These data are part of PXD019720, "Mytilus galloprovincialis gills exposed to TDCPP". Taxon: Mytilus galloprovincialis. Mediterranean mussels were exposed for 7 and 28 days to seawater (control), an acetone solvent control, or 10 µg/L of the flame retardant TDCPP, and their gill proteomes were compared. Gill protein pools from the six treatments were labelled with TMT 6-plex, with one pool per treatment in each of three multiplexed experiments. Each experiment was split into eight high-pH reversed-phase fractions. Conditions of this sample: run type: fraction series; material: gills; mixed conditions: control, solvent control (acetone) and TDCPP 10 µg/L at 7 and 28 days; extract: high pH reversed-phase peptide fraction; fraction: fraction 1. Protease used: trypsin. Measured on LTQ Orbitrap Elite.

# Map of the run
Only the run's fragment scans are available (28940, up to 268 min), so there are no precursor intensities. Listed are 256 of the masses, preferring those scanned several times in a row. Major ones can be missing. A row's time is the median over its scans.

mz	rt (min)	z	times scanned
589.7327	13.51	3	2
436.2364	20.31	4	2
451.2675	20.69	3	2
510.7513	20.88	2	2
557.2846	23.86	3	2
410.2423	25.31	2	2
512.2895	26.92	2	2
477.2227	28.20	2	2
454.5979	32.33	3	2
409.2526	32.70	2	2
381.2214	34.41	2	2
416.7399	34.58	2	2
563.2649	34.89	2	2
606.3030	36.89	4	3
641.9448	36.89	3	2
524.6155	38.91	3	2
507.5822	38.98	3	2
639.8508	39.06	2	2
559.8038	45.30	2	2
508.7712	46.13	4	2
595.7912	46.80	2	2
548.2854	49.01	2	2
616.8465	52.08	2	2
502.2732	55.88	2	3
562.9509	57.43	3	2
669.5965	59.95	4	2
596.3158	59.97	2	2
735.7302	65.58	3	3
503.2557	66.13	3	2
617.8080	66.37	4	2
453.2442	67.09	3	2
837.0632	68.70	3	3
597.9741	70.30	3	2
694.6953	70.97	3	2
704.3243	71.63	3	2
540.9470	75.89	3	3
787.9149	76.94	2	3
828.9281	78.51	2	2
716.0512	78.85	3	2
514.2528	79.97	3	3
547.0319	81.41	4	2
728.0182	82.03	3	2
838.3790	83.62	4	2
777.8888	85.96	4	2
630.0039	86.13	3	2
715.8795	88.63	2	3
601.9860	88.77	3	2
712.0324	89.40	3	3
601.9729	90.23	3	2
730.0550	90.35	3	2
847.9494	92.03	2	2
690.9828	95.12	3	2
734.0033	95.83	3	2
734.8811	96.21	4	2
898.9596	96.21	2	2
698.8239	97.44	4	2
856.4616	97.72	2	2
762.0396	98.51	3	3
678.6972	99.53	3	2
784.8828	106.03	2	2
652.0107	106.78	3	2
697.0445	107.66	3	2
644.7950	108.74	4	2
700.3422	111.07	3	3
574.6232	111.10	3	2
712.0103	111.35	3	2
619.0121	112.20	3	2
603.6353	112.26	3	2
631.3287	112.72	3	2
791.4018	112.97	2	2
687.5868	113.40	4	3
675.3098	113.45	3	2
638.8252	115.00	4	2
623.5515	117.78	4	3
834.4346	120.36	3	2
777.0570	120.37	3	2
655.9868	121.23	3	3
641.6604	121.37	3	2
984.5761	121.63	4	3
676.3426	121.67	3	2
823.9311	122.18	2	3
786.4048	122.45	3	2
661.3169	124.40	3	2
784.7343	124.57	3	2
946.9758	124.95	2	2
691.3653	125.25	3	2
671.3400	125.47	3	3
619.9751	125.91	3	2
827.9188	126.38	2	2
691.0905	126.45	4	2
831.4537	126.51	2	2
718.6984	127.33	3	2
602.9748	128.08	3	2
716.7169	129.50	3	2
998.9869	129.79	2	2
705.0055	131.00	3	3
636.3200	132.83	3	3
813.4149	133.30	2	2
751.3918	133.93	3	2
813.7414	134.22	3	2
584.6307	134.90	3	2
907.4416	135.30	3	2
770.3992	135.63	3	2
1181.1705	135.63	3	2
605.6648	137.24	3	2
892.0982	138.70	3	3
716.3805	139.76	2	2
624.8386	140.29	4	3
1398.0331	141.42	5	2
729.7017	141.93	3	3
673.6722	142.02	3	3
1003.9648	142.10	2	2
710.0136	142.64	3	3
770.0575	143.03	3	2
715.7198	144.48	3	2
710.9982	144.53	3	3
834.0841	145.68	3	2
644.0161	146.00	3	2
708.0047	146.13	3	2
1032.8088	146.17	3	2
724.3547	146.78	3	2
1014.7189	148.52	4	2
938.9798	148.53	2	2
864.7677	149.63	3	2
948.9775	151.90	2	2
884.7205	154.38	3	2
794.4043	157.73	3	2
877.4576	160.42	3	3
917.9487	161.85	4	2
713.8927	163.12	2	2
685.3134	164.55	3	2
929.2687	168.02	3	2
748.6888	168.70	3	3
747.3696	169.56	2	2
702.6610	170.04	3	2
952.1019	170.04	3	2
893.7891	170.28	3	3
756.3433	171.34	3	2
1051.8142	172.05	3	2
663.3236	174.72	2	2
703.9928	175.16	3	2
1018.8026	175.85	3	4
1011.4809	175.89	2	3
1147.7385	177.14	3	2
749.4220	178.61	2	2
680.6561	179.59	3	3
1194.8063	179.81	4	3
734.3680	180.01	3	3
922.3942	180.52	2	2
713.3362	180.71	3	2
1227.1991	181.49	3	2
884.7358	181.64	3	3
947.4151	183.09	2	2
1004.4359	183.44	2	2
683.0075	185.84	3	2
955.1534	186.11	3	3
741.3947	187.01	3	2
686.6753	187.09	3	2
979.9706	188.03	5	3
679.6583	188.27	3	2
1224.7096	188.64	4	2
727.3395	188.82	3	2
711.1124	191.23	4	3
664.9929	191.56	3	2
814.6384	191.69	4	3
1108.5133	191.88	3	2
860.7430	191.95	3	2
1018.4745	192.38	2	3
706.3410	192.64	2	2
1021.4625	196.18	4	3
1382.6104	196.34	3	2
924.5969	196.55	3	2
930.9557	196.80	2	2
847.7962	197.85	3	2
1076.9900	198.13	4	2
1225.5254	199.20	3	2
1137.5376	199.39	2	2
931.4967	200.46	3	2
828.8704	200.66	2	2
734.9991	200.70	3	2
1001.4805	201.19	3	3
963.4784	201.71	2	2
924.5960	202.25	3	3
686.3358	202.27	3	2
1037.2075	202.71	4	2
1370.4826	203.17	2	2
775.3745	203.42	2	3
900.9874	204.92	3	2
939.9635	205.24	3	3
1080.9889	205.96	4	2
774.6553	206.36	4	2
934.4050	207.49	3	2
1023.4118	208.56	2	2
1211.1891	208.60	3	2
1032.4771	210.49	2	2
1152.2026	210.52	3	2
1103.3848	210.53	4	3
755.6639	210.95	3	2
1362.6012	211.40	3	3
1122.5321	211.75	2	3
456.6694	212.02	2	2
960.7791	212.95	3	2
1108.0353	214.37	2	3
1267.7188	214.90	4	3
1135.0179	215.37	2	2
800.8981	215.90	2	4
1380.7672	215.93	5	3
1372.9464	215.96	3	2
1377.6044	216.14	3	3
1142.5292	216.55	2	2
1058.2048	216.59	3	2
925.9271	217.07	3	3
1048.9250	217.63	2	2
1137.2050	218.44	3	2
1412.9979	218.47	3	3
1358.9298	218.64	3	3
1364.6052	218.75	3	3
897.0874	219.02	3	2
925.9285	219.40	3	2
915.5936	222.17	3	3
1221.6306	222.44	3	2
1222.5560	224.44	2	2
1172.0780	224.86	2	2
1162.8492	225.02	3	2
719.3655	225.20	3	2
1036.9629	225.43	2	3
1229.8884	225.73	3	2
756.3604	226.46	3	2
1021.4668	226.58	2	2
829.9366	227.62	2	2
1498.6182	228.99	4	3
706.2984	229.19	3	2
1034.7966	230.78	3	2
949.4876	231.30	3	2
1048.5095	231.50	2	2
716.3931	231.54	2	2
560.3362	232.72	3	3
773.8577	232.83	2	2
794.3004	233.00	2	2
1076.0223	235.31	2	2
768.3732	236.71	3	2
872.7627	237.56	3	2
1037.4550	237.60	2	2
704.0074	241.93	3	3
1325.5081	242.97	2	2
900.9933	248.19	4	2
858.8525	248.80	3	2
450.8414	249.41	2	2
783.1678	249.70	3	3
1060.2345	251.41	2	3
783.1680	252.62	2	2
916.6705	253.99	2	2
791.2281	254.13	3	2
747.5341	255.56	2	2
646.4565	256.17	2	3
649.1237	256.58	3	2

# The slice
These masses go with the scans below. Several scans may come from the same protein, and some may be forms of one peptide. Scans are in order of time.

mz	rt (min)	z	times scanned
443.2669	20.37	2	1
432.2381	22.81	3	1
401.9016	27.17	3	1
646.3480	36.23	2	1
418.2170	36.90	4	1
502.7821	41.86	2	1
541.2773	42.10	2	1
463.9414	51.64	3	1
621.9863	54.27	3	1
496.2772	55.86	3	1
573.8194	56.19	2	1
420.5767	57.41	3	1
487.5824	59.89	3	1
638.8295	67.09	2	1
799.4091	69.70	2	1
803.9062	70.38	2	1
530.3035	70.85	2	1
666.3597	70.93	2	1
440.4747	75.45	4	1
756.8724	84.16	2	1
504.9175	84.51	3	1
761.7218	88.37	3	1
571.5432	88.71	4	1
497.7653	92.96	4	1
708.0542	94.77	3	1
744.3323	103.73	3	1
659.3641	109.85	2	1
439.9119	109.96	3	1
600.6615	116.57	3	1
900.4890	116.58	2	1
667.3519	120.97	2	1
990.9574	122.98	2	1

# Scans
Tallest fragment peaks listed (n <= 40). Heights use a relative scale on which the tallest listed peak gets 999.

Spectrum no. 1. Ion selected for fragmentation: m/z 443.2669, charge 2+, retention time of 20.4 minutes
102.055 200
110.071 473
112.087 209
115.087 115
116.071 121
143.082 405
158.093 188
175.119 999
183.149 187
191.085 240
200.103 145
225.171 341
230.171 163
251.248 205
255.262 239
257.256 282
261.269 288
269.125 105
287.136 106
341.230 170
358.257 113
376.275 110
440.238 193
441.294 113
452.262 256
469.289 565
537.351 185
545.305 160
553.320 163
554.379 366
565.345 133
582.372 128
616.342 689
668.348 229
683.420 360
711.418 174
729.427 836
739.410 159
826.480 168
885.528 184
Matches: {"RLAQLER": 0.99}
Protein: Rootletin (MGAL_10B030738, A0A8B6DTX0)
Annotated peaks:
- 175.119: y1
- 729.427: y6
- 616.342: y5
- 469.289: b4
- 554.379: a5
- 683.420: a6
- 452.262: b4-NH3
- 112.087: imm. R-NH3
- 102.055: imm. E
- 158.093: y1-NH3
- 885.528: precursor
- 711.418: b6
- 341.230: b3
- 545.305: y4
- 200.103: internal AQ
- 565.345: b5-NH3
- 582.372: b5
- 441.294: a4
- 287.136: y2-NH3

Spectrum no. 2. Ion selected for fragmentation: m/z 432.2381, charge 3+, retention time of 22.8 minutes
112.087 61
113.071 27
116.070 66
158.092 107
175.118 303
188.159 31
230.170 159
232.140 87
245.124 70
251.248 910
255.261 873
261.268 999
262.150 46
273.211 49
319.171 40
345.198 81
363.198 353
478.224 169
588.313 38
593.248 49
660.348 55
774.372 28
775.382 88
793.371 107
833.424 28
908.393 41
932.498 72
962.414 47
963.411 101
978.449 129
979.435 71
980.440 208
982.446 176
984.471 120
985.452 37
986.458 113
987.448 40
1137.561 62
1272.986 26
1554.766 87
Matches: {"[TMT6plex]-DK[TMT6plex]DDTSR": 0.99}
Protein: Rootletin (MGAL_10B030738, A0A8B6DTX0)
Annotated peaks:
- 363.198: y3
- 175.118: y1
- 478.224: y4
- 230.170: whole tag
- 158.092: y1-NH3
- 345.198: b1
- 932.498: b4
- 245.124: y2-NH3
- 112.087: imm. R-NH3
- 593.248: y5
- 262.150: y2
- 588.313: internal K[TMT6plex]DD

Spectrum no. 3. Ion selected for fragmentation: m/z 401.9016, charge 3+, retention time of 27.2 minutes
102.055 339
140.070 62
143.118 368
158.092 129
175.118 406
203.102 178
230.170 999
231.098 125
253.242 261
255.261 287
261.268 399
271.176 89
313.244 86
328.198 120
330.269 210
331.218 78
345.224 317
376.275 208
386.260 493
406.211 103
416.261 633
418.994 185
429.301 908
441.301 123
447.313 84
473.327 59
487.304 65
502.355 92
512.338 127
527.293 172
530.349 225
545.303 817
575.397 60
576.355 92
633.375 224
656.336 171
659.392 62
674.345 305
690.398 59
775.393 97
Matches: {"AK[TMT6plex]TEEAGLR": 0.99}
Protein: Rootletin (MGAL_10B030738, A0A8B6DTX0)
Annotated peaks:
- 230.170: whole tag
- 429.301: b2
- 545.303: y5
- 416.261: y4
- 175.118: y1
- 102.055: imm. E
- 345.224: y3
- 674.345: y6
- 530.349: b3
- 203.102: internal TE-CO
- 527.293: y5-H2O
- 656.336: y6-H2O
- 158.092: y1-NH3
- 512.338: b3-H2O
- 231.098: internal TE
- 328.198: y3-NH3
- 775.393: y7
- 502.355: a3
- 271.176: y2-NH3
- 659.392: b4

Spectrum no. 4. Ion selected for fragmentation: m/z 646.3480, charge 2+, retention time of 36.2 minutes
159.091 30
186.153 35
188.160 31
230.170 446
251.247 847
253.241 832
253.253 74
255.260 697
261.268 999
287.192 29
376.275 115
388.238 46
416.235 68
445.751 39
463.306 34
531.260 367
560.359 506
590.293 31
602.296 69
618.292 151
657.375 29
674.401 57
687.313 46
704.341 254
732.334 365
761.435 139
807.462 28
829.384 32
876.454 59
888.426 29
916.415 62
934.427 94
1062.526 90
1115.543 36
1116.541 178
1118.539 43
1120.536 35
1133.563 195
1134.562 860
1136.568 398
Matches: {"[TMT6plex]-GEDSNPSK[TMT6plex]": 0.99}
Protein: Rootletin (MGAL_10B030738, A0A8B6DTX0)
Annotated peaks:
- 560.359: y3
- 230.170: whole tag
- 531.260: b3
- 732.334: b5
- 704.341: a5
- 618.292: b4
- 761.435: y5
- 376.275: y1
- 416.235: b2
- 916.415: b7
- 876.454: y6
- 674.401: y4
- 388.238: a2
- 463.306: y2
- 829.384: b6
- 590.293: a4
- 657.375: y4-NH3
- 888.426: a7
- 287.192: b1

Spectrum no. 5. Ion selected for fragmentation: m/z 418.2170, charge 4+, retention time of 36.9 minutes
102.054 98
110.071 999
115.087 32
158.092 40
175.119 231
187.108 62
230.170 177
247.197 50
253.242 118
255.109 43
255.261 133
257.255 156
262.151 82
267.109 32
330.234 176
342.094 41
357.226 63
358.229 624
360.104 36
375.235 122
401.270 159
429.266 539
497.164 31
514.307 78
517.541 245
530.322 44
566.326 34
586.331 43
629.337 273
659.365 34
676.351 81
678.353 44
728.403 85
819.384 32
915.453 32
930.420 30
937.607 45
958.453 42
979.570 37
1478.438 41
Matches: {"[TMT6plex]-QAHEDDVDRLSR": 0.99}
Protein: Rootletin (MGAL_10B030738, A0A8B6DTX0)
Annotated peaks:
- 110.071: imm. H
- 358.229: b1
- 429.266: b2
- 629.337: y5-NH3
- 175.119: y1
- 230.170: whole tag
- 330.234: a1
- 401.270: a2
- 375.235: y3
- 102.054: imm. E
- 728.403: y6-NH3
- 262.151: y2
- 514.307: y4-NH3
- 357.226: y3-H2O
- 958.453: y8-NH3
- 342.094: internal EDD-H2O
- 158.092: y1-NH3
- 360.104: internal EDD
- 566.326: b3
- 267.109: internal HE
- 497.164: internal HEDD

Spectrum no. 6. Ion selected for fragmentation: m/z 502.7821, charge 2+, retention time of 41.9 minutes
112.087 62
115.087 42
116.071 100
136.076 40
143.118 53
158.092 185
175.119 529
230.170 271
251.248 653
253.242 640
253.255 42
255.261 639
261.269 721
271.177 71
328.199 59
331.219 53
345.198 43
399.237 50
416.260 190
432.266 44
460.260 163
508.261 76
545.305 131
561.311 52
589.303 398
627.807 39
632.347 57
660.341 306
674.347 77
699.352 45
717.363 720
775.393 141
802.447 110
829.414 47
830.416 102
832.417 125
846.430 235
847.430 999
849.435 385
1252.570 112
Compared with scan 3, the neutral mass is about 199.13 Da lighter. Shared peaks include scan 3's y1, y4, y5 and y6. Moved by the same mass: that scan's b3 to 331.219 (b1 here), b4 to 460.260 (b2 here).
Matches: {"[TMT6plex]-TEEAGLR": 0.95}
Protein: Rootletin (MGAL_10B030738, A0A8B6DTX0)
Annotated peaks:
- 717.363: b5
- 175.119: y1
- 589.303: b3
- 660.341: b4
- 230.170: whole tag
- 416.260: y4
- 158.092: y1-NH3
- 460.260: b2
- 545.305: y5
- 674.347: y6
- 271.177: y2-NH3
- 112.087: imm. R-NH3
- 328.199: y3-NH3
- 632.347: a4
- 331.219: b1
- 561.311: a3
- 399.237: y4-NH3
- 699.352: b5-H2O
- 432.266: a2

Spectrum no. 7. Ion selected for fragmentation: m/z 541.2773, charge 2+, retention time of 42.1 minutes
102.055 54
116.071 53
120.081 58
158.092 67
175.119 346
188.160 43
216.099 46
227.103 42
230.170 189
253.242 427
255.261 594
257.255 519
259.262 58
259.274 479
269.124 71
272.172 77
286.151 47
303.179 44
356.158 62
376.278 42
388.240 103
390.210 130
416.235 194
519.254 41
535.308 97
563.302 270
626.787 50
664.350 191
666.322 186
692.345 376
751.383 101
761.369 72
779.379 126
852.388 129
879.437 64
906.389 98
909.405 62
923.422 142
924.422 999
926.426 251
Matches: {"[TMT6plex]-GEFESQR": 0.99}
Protein: Rootletin (MGAL_10B030738, A0A8B6DTX0)
Annotated peaks:
- 692.345: b4
- 175.119: y1
- 563.302: b3
- 416.235: b2
- 664.350: a4
- 230.170: whole tag
- 666.322: y5
- 390.210: y3
- 779.379: b5
- 388.240: a2
- 751.383: a5
- 535.308: a3
- 761.369: b5-H2O
- 158.092: y1-NH3
- 120.081: imm. F
- 102.055: imm. E
- 286.151: y2-NH3
- 303.179: y2
- 519.254: y4

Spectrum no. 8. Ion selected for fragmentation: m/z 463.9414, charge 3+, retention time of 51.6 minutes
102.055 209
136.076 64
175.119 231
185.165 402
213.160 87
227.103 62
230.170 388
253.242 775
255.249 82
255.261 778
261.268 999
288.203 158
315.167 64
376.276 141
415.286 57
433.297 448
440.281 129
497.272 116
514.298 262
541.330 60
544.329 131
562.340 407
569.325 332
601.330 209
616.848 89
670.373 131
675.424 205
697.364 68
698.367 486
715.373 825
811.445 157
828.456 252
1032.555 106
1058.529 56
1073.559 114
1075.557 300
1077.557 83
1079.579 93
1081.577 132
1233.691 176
Matches: {"[TMT6plex]-AREELEGK[TMT6plex]": 0.99}
Protein: Rootletin (MGAL_10B030738, A0A8B6DTX0)
Annotated peaks:
- 698.367: b4-NH3
- 433.297: y2
- 562.340: y3
- 230.170: whole tag
- 569.325: b3-NH3
- 102.055: imm. E
- 675.424: y4
- 811.445: b5-NH3
- 376.276: y1
- 544.329: y3-H2O
- 440.281: b2-NH3
- 415.286: y2-H2O

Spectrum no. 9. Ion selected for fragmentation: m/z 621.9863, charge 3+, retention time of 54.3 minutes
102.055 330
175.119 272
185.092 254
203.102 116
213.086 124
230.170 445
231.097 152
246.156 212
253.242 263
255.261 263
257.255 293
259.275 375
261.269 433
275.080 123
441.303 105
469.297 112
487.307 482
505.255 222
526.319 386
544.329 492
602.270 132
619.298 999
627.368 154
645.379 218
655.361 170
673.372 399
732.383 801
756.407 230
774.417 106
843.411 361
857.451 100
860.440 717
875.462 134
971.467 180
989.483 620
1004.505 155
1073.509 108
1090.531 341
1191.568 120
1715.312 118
Matches: {"EK[TMT6plex]GETTEQLNC[Carbamidomethyl]VAR": 0.99}
Protein: Rootletin (MGAL_10B030738, A0A8B6DTX0)
Annotated peaks:
- 619.298: y5
- 732.383: y6
- 860.440: y7
- 989.483: y8
- 544.329: b3
- 487.307: b2
- 230.170: whole tag
- 673.372: b4
- 526.319: b3-H2O
- 843.411: y7-NH3
- 1090.531: y9
- 102.055: a1
- 175.119: y1
- 185.092: internal TT-H2O
- 756.407: b5-H2O
- 505.255: y4
- 645.379: a4
- 246.156: y2
- 971.467: y8-H2O
- 655.361: b4-H2O
- 1004.505: b7
- 231.097: internal ET
- 875.462: b6
- 602.270: y5-NH3
- 213.086: internal ET-H2O
- 275.080: internal NC[Carbamidomethyl]
- 1191.568: y10
- 203.102: internal TT
- 469.297: b2-H2O
- 1073.509: y9-NH3
- 774.417: b5
- 857.451: b6-H2O

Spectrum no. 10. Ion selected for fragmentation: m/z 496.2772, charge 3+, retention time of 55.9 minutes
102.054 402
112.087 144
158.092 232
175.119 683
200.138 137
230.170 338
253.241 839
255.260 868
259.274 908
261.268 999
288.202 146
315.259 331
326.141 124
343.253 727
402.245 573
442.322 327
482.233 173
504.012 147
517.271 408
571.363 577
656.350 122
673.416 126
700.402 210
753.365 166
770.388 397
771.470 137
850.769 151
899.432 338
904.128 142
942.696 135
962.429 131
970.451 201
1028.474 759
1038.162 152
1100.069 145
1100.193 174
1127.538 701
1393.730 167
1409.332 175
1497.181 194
Matches: {"[TMT6plex]-LVEENRDNIR": 0.99}
Protein: Rootletin (MGAL_10B030738, A0A8B6DTX0)
Annotated peaks:
- 1028.474: y8-NH3
- 343.253: b1
- 1127.538: y9-NH3
- 175.119: y1
- 571.363: b3
- 402.245: y3
- 517.271: y4
- 102.054: imm. E
- 770.388: y6-NH3
- 899.432: y7-NH3
- 230.170: whole tag
- 315.259: a1
- 442.322: b2
- 158.092: y1-NH3
- 700.402: b4
- 288.202: y2
- 112.087: imm. R-NH3
- 656.350: y5-NH3

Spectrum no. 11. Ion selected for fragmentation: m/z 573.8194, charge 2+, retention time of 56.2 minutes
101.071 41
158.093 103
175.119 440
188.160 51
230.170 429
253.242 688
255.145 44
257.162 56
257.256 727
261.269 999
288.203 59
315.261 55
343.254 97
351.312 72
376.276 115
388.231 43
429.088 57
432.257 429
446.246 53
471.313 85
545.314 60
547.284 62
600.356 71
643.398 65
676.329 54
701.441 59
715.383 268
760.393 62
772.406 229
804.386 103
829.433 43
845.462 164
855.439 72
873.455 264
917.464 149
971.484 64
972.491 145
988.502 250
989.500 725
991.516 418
Matches: {"[TMT6plex]-LQEDGTVR": 0.99}
Protein: non-specific serine/threonine protein kinase (MGAL_10B050587, A0A8B6BV93)
Annotated peaks:
- 175.119: y1
- 230.170: whole tag
- 432.257: y4
- 715.383: b4
- 873.455: b6
- 772.406: b5
- 845.462: a6
- 158.093: y1-NH3
- 804.386: y7
- 343.254: b1
- 471.313: b2
- 855.439: b6-H2O
- 600.356: b3
- 547.284: y5
- 257.162: y2-NH3
- 315.261: a1
- 676.329: y6
- 101.071: imm. Q

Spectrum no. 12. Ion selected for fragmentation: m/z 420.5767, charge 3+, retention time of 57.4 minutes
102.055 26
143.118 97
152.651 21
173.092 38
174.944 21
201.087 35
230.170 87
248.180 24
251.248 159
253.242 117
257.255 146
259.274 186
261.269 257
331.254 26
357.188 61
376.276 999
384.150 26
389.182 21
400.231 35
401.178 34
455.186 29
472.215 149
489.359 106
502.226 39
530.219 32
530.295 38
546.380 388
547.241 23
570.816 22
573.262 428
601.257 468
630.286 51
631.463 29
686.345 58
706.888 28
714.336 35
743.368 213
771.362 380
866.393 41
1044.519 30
Matches: {"AERDELGIK[TMT6plex]": 0.99}
Protein: Rootletin (MGAL_10B030738, A0A8B6DTX0)
Annotated peaks:
- 376.276: y1
- 601.257: b5
- 573.262: a5
- 546.380: y3
- 771.362: b7
- 743.368: a7
- 472.215: b4
- 489.359: y2
- 230.170: whole tag
- 357.188: b3
- 686.345: a6
- 173.092: a2
- 714.336: b6
- 201.087: b2
- 401.178: internal ERD
- 530.219: internal ERDE
- 455.186: b4-NH3
- 102.055: imm. E

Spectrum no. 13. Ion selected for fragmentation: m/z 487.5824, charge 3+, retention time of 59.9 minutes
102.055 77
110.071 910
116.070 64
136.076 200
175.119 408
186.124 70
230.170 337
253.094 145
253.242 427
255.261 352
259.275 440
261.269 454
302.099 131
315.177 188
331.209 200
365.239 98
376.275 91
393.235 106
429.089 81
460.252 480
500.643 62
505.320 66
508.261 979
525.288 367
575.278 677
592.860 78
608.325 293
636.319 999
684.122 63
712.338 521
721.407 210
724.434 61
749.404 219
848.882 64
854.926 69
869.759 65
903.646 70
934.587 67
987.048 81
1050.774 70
Matches: {"[TMT6plex]-YDQIHDEGVR": 0.99}
Protein: Uncharacterized protein (MGAL_10B014188, A0A8B6GPX5)
Annotated peaks:
- 636.319: b3
- 508.261: b2
- 110.071: imm. H
- 575.278: y5
- 712.338: y6
- 460.252: y4
- 175.119: y1
- 230.170: whole tag
- 608.325: a3
- 749.404: b4
- 721.407: a4
- 136.076: imm. Y
- 331.209: y3
- 253.094: internal HD
- 302.099: internal DEG
- 393.235: b1
- 365.239: a1
- 102.055: imm. E

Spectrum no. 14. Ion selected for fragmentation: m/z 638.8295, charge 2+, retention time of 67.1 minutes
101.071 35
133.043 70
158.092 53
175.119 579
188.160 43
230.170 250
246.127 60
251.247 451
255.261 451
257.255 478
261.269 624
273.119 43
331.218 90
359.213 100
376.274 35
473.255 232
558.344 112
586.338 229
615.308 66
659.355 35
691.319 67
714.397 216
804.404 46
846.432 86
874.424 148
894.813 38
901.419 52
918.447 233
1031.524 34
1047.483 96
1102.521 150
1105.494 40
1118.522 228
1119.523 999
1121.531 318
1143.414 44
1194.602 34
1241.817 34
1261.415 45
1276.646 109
Matches: {"[TMT6plex]-ENIQC[Carbamidomethyl]IDR": 0.99}
Protein: TROVE domain-containing protein (AM593_04239, A0A3L5TT78)
Annotated peaks:
- 175.119: y1
- 230.170: whole tag
- 918.447: y7
- 473.255: b2
- 586.338: b3
- 714.397: b4
- 874.424: b5
- 558.344: a3
- 1276.646: precursor
- 359.213: b1
- 331.218: a1
- 846.432: a5
- 133.043: imm. C(cam)
- 691.319: y5
- 158.092: y1-NH3
- 901.419: y7-NH3
- 804.404: y6
- 273.119: y2-NH3
- 101.071: imm. Q

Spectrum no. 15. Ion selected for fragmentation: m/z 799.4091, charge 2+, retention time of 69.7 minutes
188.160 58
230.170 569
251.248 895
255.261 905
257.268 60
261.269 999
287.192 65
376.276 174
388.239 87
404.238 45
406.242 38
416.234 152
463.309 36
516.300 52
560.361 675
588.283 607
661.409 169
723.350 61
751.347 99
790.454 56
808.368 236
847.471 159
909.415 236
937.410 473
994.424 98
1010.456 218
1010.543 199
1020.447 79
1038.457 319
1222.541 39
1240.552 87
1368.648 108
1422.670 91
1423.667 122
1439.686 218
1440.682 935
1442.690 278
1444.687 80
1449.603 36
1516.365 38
Matches: {"[TMT6plex]-GEGDYGETPSK[TMT6plex]": 0.99}
Protein: Rootletin (MGAL_10B030738, A0A8B6DTX0)
Annotated peaks:
- 560.361: y3
- 588.283: b4
- 230.170: whole tag
- 937.410: b7
- 1038.457: b8
- 909.415: a7
- 808.368: b6
- 1010.543: y7
- 376.276: y1
- 661.409: y4
- 847.471: y6
- 416.234: b2
- 751.347: b5
- 388.239: a2
- 1020.447: b8-H2O
- 287.192: b1
- 723.350: a5
- 790.454: y5
- 1222.541: b10
- 463.309: y2

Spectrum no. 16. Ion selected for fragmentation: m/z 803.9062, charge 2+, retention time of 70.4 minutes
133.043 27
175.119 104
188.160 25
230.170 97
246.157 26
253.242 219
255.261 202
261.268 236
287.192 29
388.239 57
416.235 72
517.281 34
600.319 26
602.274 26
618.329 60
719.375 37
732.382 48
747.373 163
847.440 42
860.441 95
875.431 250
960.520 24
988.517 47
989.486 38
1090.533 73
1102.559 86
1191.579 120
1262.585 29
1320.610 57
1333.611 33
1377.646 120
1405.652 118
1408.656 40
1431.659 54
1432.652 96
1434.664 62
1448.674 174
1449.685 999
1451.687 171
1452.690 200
Against scan 9, this peptide measures about 257.14 Da lighter. Recurring here: scan 9's y1, y2, y6, y7, y8, y9 and y10. Moved by the same mass: scan 9's b3 to 287.192 (b1 here), b4 to 416.235 (b2 here), b5 to 517.281 (b3 here), b6 to 618.329 (b4 here), b7 to 747.373 (b5 here).
Matches: {"[TMT6plex]-GETTEQLNC[Carbamidomethyl]VAR": 0.99}
Protein: Rootletin (MGAL_10B030738, A0A8B6DTX0)
Annotated peaks:
- 875.431: b6
- 747.373: b5
- 1191.579: y10
- 175.119: y1
- 230.170: whole tag
- 860.441: y7
- 1102.559: b8
- 1090.533: y9
- 416.235: b2
- 618.329: b4
- 388.239: a2
- 732.382: y6
- 988.517: b7
- 847.440: a6
- 989.486: y8
- 719.375: a5
- 517.281: b3
- 1262.585: b9
- 287.192: b1
- 133.043: imm. C(cam)
- 246.157: y2
- 602.274: y5-NH3
- 600.319: b4-H2O
- 960.520: a7

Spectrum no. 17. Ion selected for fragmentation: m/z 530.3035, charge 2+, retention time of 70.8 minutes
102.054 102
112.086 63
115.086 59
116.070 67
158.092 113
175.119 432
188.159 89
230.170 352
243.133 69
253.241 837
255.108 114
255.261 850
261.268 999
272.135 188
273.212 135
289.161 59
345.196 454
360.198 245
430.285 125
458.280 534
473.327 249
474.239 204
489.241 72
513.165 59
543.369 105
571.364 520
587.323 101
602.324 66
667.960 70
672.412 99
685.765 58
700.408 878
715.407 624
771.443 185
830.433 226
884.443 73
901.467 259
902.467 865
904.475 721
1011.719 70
Matches: {"[TMT6plex]-DLIEANR": 0.99}
Protein: Rootletin (MGAL_10B030738, A0A8B6DTX0)
Annotated peaks:
- 700.408: b4
- 715.407: y6
- 458.280: b2
- 571.364: b3
- 345.196: b1
- 175.119: y1
- 230.170: whole tag
- 360.198: y3
- 272.135: y2-NH3
- 771.443: b5
- 430.285: a2
- 158.092: y1-NH3
- 543.369: a3
- 102.054: imm. E
- 672.412: a4
- 489.241: y4
- 243.133: internal IE
- 602.324: y5
- 112.086: imm. R-NH3
- 289.161: y2

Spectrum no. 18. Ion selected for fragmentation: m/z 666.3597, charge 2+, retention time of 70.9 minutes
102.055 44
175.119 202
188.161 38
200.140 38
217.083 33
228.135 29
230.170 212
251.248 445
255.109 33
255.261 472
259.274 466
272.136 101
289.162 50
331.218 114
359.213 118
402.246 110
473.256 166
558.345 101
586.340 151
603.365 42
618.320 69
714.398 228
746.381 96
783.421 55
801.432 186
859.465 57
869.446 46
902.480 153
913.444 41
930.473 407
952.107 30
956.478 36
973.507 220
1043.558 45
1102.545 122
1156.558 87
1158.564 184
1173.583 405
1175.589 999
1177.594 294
Matches: {"[TMT6plex]-ENLQSEINR": 0.99}
Protein: Rootletin (MGAL_10B030738, A0A8B6DTX0)
Annotated peaks:
- 930.473: b6
- 714.398: b4
- 973.507: y8
- 230.170: whole tag
- 175.119: y1
- 801.432: b5
- 473.256: b2
- 902.480: a6
- 586.340: b3
- 359.213: b1
- 331.218: a1
- 402.246: y3
- 558.345: a3
- 272.136: y2-NH3
- 746.381: y6
- 618.320: y5
- 859.465: y7
- 783.421: b5-H2O
- 289.162: y2
- 1043.558: b7
- 102.055: imm. E
- 913.444: b6-NH3
- 956.478: y8-NH3

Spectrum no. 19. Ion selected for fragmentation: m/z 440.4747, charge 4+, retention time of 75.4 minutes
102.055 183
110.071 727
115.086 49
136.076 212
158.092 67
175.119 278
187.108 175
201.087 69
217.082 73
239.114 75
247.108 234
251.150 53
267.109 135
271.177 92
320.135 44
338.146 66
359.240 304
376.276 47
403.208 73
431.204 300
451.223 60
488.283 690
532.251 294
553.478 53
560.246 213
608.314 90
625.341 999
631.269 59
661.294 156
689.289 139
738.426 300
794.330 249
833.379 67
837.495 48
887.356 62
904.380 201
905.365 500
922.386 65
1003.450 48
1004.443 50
Matches: {"QYREETDVIHEALR": 0.90}
Protein: Rootletin (MGAL_10B030738, A0A8B6DTX0)
Annotated peaks:
- 625.341: y5
- 110.071: imm. H
- 488.283: y4
- 905.365: b7-NH3
- 359.240: y3
- 431.204: b3-NH3
- 738.426: y6
- 175.119: y1
- 560.246: b4-NH3
- 136.076: imm. Y
- 904.380: b7-H2O
- 102.055: imm. E
- 689.289: b5-NH3
- 267.109: internal HE
- 271.177: y2-NH3
- 608.314: y5-NH3
- 239.114: internal HE-CO
- 217.082: internal TD
- 201.087: internal EA
- 158.092: y1-NH3
- 338.146: internal HEA
- 922.386: b7
- 251.150: internal IH
- 837.495: y7
- 1003.450: b8-H2O
- 320.135: internal HEA-H2O

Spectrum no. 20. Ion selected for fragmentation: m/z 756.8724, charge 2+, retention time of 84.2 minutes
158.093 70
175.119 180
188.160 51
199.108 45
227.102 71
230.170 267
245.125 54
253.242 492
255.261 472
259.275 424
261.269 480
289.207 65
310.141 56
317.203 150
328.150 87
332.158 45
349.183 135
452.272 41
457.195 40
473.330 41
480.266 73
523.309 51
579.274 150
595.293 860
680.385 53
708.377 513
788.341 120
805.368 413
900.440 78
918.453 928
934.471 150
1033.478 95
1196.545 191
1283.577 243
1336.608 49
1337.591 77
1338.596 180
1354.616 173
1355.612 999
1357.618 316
Matches: {"[TMT6plex]-SYDLPETESSR": 0.99}
Protein: Rootletin (MGAL_10B030738, A0A8B6DTX0)
Annotated peaks:
- 918.453: y8
- 595.293: b3
- 708.377: b4
- 805.368: y7
- 230.170: whole tag
- 1196.545: y10
- 175.119: y1
- 579.274: y5
- 317.203: b1
- 934.471: b6
- 349.183: y3
- 788.341: y7-NH3
- 1033.478: y9
- 328.150: internal PET
- 900.440: y8-H2O
- 480.266: b2
- 227.102: internal PE
- 158.093: y1-NH3
- 289.207: a1
- 310.141: internal PET-H2O
- 245.125: y2-NH3
- 680.385: a4
- 199.108: internal PE-CO
- 332.158: y3-NH3
- 452.272: a2
- 457.195: internal PETE

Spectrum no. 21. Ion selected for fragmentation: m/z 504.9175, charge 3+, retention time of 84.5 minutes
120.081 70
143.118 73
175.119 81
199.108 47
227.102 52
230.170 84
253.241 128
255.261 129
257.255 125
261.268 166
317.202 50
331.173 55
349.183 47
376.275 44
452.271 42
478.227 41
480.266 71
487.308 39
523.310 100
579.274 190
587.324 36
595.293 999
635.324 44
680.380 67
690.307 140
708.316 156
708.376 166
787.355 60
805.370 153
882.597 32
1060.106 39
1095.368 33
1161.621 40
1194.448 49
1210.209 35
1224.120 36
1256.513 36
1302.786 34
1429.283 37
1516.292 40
Same neutral mass as scan 20, at another charge and at about the same time. The peaks in common include scan 20's b1, b2, b3, b4, y1, y3, y5 and y7.
Matches: {"[TMT6plex]-SYDLPETESSR": 0.99}
Protein: Rootletin (MGAL_10B030738, A0A8B6DTX0)
Annotated peaks:
- 595.293: b3
- 579.274: y5
- 708.376: b4
- 708.316: y6
- 805.370: y7
- 690.307: y6-H2O
- 230.170: whole tag
- 175.119: y1
- 480.266: b2
- 680.380: a4
- 787.355: y7-H2O
- 331.173: y3-H2O
- 227.102: internal PE
- 317.202: b1
- 349.183: y3
- 199.108: internal PE-CO
- 452.271: a2
- 478.227: y4

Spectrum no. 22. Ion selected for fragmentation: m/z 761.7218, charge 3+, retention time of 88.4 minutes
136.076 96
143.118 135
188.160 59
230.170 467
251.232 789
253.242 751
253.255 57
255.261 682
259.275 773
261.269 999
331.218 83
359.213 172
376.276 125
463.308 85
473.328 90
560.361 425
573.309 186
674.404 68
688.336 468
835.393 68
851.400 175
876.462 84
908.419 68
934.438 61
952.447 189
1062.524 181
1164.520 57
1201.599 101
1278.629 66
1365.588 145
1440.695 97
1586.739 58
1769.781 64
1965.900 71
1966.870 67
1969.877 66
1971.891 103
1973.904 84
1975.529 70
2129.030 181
Against scan 4, this peptide measures about 991.46 Da heavier. The peaks in common include scan 4's y1, y2, y3, y4 and y6.
Matches: {"[TMT6plex]-EVDDYTIRGEDSNPSK[TMT6plex]": 0.99}
Protein: Rootletin (MGAL_10B030738, A0A8B6DTX0)
Annotated peaks:
- 688.336: b4
- 230.170: whole tag
- 560.361: y3
- 952.447: b6
- 573.309: b3
- 1062.524: y8
- 851.400: b5
- 359.213: b1
- 376.276: y1
- 1201.599: y9-NH3
- 136.076: imm. Y
- 463.308: y2
- 876.462: y6
- 331.218: a1
- 674.404: y4
- 934.438: b6-H2O

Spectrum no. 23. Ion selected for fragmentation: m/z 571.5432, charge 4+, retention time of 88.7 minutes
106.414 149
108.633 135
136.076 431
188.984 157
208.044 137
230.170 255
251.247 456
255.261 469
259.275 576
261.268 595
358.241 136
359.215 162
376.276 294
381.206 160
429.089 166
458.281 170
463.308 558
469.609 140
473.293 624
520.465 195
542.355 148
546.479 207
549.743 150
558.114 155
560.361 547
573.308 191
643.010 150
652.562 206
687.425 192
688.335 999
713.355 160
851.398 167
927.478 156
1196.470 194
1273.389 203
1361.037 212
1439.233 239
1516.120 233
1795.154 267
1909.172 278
Same neutral mass as scan 22, in a different charge state and at about the same time. The peaks in common include that scan's b1, b3, b4, b5, y1, y2 and y3.
Matches: {"[TMT6plex]-EVDDYTIRGEDSNPSK[TMT6plex]": 0.99}
Protein: Rootletin (MGAL_10B030738, A0A8B6DTX0)
Annotated peaks:
- 688.335: b4
- 463.308: y2
- 560.361: y3
- 136.076: imm. Y
- 376.276: y1
- 230.170: whole tag
- 573.308: b3
- 458.281: b2
- 851.398: b5
- 359.215: b1
- 542.355: y3-H2O

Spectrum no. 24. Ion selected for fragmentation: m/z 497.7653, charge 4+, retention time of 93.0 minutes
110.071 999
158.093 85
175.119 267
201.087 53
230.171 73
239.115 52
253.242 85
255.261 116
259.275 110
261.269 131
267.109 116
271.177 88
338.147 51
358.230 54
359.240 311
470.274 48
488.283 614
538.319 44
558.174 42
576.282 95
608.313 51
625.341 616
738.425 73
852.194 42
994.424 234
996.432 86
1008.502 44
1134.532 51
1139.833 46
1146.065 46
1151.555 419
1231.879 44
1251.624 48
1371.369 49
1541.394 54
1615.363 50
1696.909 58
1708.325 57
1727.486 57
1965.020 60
Against scan 19, the neutral mass is about 229.16 Da heavier. Shared peaks include scan 19's y1, y3, y4, y5 and y6. Shifted by that mass: scan 19's b7 to 1151.555.
Matches: {"[TMT6plex]-QYREETDVIHEALR": 0.99}
Protein: Rootletin (MGAL_10B030738, A0A8B6DTX0)
Annotated peaks:
- 110.071: imm. H
- 625.341: y5
- 488.283: y4
- 1151.555: b7
- 359.240: y3
- 175.119: y1
- 267.109: internal HE
- 576.282: b7 2+
- 271.177: y2-NH3
- 158.093: y1-NH3
- 738.425: y6
- 230.171: whole tag
- 358.230: b1
- 201.087: internal EA
- 239.115: internal HE-CO
- 608.313: y5-NH3
- 338.147: internal HEA
- 1134.532: b7-NH3
- 470.274: y4-H2O

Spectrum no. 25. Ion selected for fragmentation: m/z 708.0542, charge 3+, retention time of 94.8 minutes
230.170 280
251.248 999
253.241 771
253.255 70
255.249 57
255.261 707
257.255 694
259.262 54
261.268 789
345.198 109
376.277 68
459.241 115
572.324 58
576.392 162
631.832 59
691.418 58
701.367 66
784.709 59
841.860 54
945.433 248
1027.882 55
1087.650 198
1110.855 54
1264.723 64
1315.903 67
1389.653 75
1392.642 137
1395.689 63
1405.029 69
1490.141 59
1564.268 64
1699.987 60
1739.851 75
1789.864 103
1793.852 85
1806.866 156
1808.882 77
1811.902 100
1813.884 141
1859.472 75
Matches: {"[TMT6plex]-DNIEEDK[TMT6plex]EDVTK[TMT6plex]": 0.90}
Protein: Rootletin (MGAL_10B030738, A0A8B6DTX0)
Annotated peaks:
- 230.170: whole tag
- 945.433: b6
- 576.392: y3
- 459.241: b2
- 345.198: b1
- 376.277: y1
- 701.367: b4
- 572.324: b3
- 691.418: y4

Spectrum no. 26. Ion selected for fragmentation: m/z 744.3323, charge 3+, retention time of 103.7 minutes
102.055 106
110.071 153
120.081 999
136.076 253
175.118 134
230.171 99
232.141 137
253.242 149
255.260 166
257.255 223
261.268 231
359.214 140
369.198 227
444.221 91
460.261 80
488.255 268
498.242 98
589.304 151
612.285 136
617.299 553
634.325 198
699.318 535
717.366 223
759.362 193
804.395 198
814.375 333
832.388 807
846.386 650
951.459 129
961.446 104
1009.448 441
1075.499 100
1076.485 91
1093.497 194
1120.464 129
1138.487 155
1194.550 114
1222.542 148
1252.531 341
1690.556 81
Matches: {"[TMT6plex]-EEEQSFNEYFSNEHGR": 0.99}
Protein: Rootletin (MGAL_10B030738, A0A8B6DTX0)
Annotated peaks:
- 120.081: imm. F
- 832.388: b5
- 846.386: y7
- 617.299: b3
- 699.318: y6
- 1009.448: y8
- 1252.531: y10
- 814.375: b5-H2O
- 488.255: b2
- 136.076: imm. Y
- 369.198: y3
- 804.395: a5
- 1093.497: b7
- 1138.487: y9
- 110.071: imm. H
- 589.304: a3
- 1222.542: b8
- 359.214: b1
- 232.141: y2
- 612.285: y5
- 175.118: y1
- 1194.550: a8
- 102.055: imm. E
- 961.446: b6-H2O
- 1075.499: b7-H2O
- 230.171: whole tag
- 498.242: y4
- 1076.485: b7-NH3
- 460.261: a2

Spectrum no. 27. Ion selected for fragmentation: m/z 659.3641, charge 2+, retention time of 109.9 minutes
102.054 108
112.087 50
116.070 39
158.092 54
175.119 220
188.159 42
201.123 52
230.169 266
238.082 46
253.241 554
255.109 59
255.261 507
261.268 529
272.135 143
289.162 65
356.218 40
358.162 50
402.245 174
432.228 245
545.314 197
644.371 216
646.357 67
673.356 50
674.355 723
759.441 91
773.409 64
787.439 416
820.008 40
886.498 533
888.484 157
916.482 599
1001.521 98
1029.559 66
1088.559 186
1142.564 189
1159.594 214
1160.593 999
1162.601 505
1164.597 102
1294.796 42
Matches: {"[TMT6plex]-SDLELEINR": 0.99}
Protein: Rootletin (MGAL_10B030738, A0A8B6DTX0)
Annotated peaks:
- 674.355: b4
- 916.482: b6
- 886.498: y7
- 787.439: b5
- 230.169: whole tag
- 432.228: b2
- 175.119: y1
- 644.371: y5
- 545.314: b3
- 402.245: y3
- 888.484: a6
- 272.135: y2-NH3
- 102.054: imm. E
- 1001.521: y8
- 759.441: a5
- 646.357: a4
- 1029.559: b7
- 289.162: y2
- 773.409: y6
- 158.092: y1-NH3
- 358.162: internal DLE
- 112.087: imm. R-NH3
- 356.218: internal LEL

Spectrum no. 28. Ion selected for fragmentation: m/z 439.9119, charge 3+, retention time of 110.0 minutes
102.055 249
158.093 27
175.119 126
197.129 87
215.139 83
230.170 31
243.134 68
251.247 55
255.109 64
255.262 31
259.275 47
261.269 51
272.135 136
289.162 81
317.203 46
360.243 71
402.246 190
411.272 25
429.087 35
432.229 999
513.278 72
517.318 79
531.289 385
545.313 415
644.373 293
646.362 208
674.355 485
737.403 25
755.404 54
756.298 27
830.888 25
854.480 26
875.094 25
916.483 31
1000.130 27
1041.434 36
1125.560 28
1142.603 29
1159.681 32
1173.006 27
Same neutral mass as scan 27, at another charge and at about the same time. The peaks in common include scan 27's b2, b3, b4, b6, y1, y2, y3 and y5.
Matches: {"[TMT6plex]-SDLELEINR": 0.99}
Protein: Rootletin (MGAL_10B030738, A0A8B6DTX0)
Annotated peaks:
- 432.229: b2
- 674.355: b4
- 545.313: b3
- 531.289: y4
- 644.373: y5
- 102.055: imm. E
- 646.362: a4
- 402.246: y3
- 272.135: y2-NH3
- 175.119: y1
- 215.139: internal LE-CO
- 289.162: y2
- 517.318: a3
- 513.278: y4-H2O
- 243.134: internal LE
- 755.404: y6-H2O
- 317.203: b1
- 230.170: whole tag
- 916.483: b6
- 158.093: y1-NH3

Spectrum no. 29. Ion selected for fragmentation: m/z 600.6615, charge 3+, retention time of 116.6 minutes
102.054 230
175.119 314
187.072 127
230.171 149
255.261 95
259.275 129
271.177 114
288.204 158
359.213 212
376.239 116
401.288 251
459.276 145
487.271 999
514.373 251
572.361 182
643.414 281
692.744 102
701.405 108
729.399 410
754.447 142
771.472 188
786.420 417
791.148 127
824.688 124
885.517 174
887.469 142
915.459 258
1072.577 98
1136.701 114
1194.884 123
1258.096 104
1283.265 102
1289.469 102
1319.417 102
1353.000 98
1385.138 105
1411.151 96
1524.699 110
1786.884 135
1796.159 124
Matches: {"[TMT6plex]-EQLEGENQELIIR": 0.99}
Protein: Rootletin (MGAL_10B030738, A0A8B6DTX0)
Annotated peaks:
- 487.271: b2
- 786.420: b5
- 729.399: b4
- 175.119: y1
- 643.414: y5
- 915.459: b6
- 401.288: y3
- 514.373: y4
- 102.054: imm. E
- 359.213: b1
- 771.472: y6
- 572.361: a3
- 885.517: y7
- 288.204: y2
- 230.171: whole tag
- 459.276: a2
- 887.469: a6
- 754.447: y6-NH3
- 187.072: internal EG
- 271.177: y2-NH3
- 701.405: a4

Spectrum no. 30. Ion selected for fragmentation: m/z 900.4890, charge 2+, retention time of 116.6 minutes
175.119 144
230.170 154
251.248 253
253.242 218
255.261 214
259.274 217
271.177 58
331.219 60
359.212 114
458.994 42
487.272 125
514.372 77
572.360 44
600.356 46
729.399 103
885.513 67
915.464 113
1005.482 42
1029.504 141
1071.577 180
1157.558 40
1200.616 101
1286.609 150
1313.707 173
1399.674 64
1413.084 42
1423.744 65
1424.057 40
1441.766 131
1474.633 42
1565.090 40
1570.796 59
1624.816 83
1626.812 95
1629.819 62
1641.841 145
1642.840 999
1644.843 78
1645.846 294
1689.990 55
The same neutral mass as scan 29, at another charge and at about the same time. The peaks in common include that scan's b1, b2, b4, b6, y1, y4 and y7.
Matches: {"[TMT6plex]-EQLEGENQELIIR": 0.99}
Protein: Rootletin (MGAL_10B030738, A0A8B6DTX0)
Annotated peaks:
- 1071.577: y9
- 1313.707: y11
- 230.170: whole tag
- 1286.609: b9
- 175.119: y1
- 1029.504: b7
- 1441.766: y12
- 487.272: b2
- 359.212: b1
- 915.464: b6
- 729.399: b4
- 1200.616: y10
- 514.372: y4
- 885.513: y7
- 1423.744: y12-H2O
- 331.219: a1
- 271.177: y2-NH3
- 600.356: b3
- 572.360: a3
- 1157.558: b8

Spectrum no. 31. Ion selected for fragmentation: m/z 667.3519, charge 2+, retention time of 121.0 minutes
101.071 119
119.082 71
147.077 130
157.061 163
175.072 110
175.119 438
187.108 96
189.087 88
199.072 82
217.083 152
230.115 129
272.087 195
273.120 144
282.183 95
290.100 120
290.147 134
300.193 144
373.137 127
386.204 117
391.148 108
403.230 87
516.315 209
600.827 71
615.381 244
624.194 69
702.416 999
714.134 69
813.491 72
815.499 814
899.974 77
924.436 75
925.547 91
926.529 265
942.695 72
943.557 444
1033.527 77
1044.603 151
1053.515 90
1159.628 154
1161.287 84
Matches: {"SSDTQLSVLLDR": 0.99}
Protein: Rootletin (MGAL_10B030738, A0A8B6DTX0)
Annotated peaks:
- 702.416: y6
- 815.499: y7
- 943.557: y8
- 175.119: y1
- 926.529: y8-NH3
- 615.381: y5
- 516.315: y4
- 272.087: b3-H2O
- 157.061: b2-H2O
- 1159.628: y10
- 217.083: internal DT
- 1044.603: y9
- 300.193: internal LSV
- 273.120: y2-NH3
- 290.147: y2
- 147.077: a2
- 230.115: internal TQ
- 373.137: b4-H2O
- 290.100: b3
- 101.071: imm. Q
- 386.204: y3-NH3
- 175.072: b2
- 391.148: b4
- 187.108: internal SV
- 282.183: internal LSV-H2O
- 925.547: y8-H2O
- 189.087: internal DT-CO
- 403.230: y3
- 199.072: internal DT-H2O

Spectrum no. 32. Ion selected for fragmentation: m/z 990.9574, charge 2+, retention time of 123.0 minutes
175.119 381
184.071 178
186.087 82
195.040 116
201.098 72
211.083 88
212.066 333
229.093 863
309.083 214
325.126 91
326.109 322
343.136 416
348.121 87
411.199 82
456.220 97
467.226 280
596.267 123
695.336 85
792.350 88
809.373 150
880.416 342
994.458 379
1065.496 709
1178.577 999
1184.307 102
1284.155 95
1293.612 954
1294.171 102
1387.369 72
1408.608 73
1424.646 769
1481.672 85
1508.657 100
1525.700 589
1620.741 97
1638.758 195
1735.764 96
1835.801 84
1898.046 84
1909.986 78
Matches: {"NNNLTMDLANANVEYER": 0.99}
Protein: Rootletin (MGAL_10B030738, A0A8B6DTX0)
Annotated peaks:
- 1178.577: y10
- 1293.612: y11
- 229.093: b2
- 1424.646: y12
- 1065.496: y9
- 1525.700: y13
- 343.136: b3
- 175.119: y1
- 994.458: y8
- 880.416: y7
- 212.066: b2-NH3
- 326.109: b3-NH3
- 467.226: y3
- 809.373: y6
- 596.267: y4
- 1508.657: y13-NH3
- 456.220: b4
- 325.126: b3-H2O
- 211.083: b2-H2O
- 792.350: y6-NH3
- 348.121: internal TMD
- 695.336: y5
- 186.087: internal AN
- 201.098: a2

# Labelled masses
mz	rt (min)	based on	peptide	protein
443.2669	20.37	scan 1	RLAQLER	Rootletin (A0A8B6DTX0)
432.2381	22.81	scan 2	[TMT6plex]-DK[TMT6plex]DDTSR	Rootletin (A0A8B6DTX0)
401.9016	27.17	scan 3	AK[TMT6plex]TEEAGLR	Rootletin (A0A8B6DTX0)
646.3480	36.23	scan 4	[TMT6plex]-GEDSNPSK[TMT6plex]	Rootletin (A0A8B6DTX0)
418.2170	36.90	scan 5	[TMT6plex]-QAHEDDVDRLSR	Rootletin (A0A8B6DTX0)
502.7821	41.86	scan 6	[TMT6plex]-TEEAGLR	Rootletin (A0A8B6DTX0)
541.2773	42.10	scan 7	[TMT6plex]-GEFESQR	Rootletin (A0A8B6DTX0)
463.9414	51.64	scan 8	[TMT6plex]-AREELEGK[TMT6plex]	Rootletin (A0A8B6DTX0)
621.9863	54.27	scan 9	EK[TMT6plex]GETTEQLNC[Carbamidomethyl]VAR	Rootletin (A0A8B6DTX0)
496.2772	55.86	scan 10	[TMT6plex]-LVEENRDNIR	Rootletin (A0A8B6DTX0)
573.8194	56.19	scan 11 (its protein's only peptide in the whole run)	[TMT6plex]-LQEDGTVR	non-specific serine/threonine protein kinase (A0A8B6BV93) (rests on one peptide)
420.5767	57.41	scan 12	AERDELGIK[TMT6plex]	Rootletin (A0A8B6DTX0)
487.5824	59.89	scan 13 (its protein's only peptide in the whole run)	[TMT6plex]-YDQIHDEGVR	Uncharacterized protein (A0A8B6GPX5) (rests on one peptide)
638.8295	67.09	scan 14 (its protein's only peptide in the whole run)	[TMT6plex]-ENIQC[Carbamidomethyl]IDR	TROVE domain-containing protein (A0A3L5TT78) (rests on one peptide)
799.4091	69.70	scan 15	[TMT6plex]-GEGDYGETPSK[TMT6plex]	Rootletin (A0A8B6DTX0)
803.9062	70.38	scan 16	[TMT6plex]-GETTEQLNC[Carbamidomethyl]VAR	Rootletin (A0A8B6DTX0)
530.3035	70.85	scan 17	[TMT6plex]-DLIEANR	Rootletin (A0A8B6DTX0)
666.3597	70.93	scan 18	[TMT6plex]-ENLQSEINR	Rootletin (A0A8B6DTX0)
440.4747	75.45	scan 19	QYREETDVIHEALR	Rootletin (A0A8B6DTX0)
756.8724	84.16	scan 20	[TMT6plex]-SYDLPETESSR	Rootletin (A0A8B6DTX0)
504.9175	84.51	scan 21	[TMT6plex]-SYDLPETESSR	Rootletin (A0A8B6DTX0)
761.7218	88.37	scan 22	[TMT6plex]-EVDDYTIRGEDSNPSK[TMT6plex]	Rootletin (A0A8B6DTX0)
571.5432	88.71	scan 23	[TMT6plex]-EVDDYTIRGEDSNPSK[TMT6plex]	Rootletin (A0A8B6DTX0)
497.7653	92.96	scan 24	[TMT6plex]-QYREETDVIHEALR	Rootletin (A0A8B6DTX0)
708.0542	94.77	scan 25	[TMT6plex]-DNIEEDK[TMT6plex]EDVTK[TMT6plex]	Rootletin (A0A8B6DTX0)
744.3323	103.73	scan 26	[TMT6plex]-EEEQSFNEYFSNEHGR	Rootletin (A0A8B6DTX0)
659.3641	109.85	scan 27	[TMT6plex]-SDLELEINR	Rootletin (A0A8B6DTX0)
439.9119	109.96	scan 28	[TMT6plex]-SDLELEINR	Rootletin (A0A8B6DTX0)
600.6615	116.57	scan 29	[TMT6plex]-EQLEGENQELIIR	Rootletin (A0A8B6DTX0)
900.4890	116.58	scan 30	[TMT6plex]-EQLEGENQELIIR	Rootletin (A0A8B6DTX0)
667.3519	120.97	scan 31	SSDTQLSVLLDR	Rootletin (A0A8B6DTX0)
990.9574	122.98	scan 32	NNNLTMDLANANVEYER	Rootletin (A0A8B6DTX0)

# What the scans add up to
- Scans 1, 2, 3, 4, 5, 6, 7, 8, 9, 10, 12, 15, 16, 17, 18, 19, 20, 21, 22, 23, 24, 25, 26, 27, 28, 29, 30, 31 and 32: 24 peptides of Rootletin (MGAL_10B030738, A0A8B6DTX0). These scans cover residues 56-71, 127-135, 149-159, 305-312, 318-333, 386-397, 474-498, 622-628, 680-691, 757-774, 867-880, 967-979, 981-989, 1011-1017, 1028-1039, 1046-1052, 1117-1133, 1204-1213 and 1215-1221 of its 1630 residues.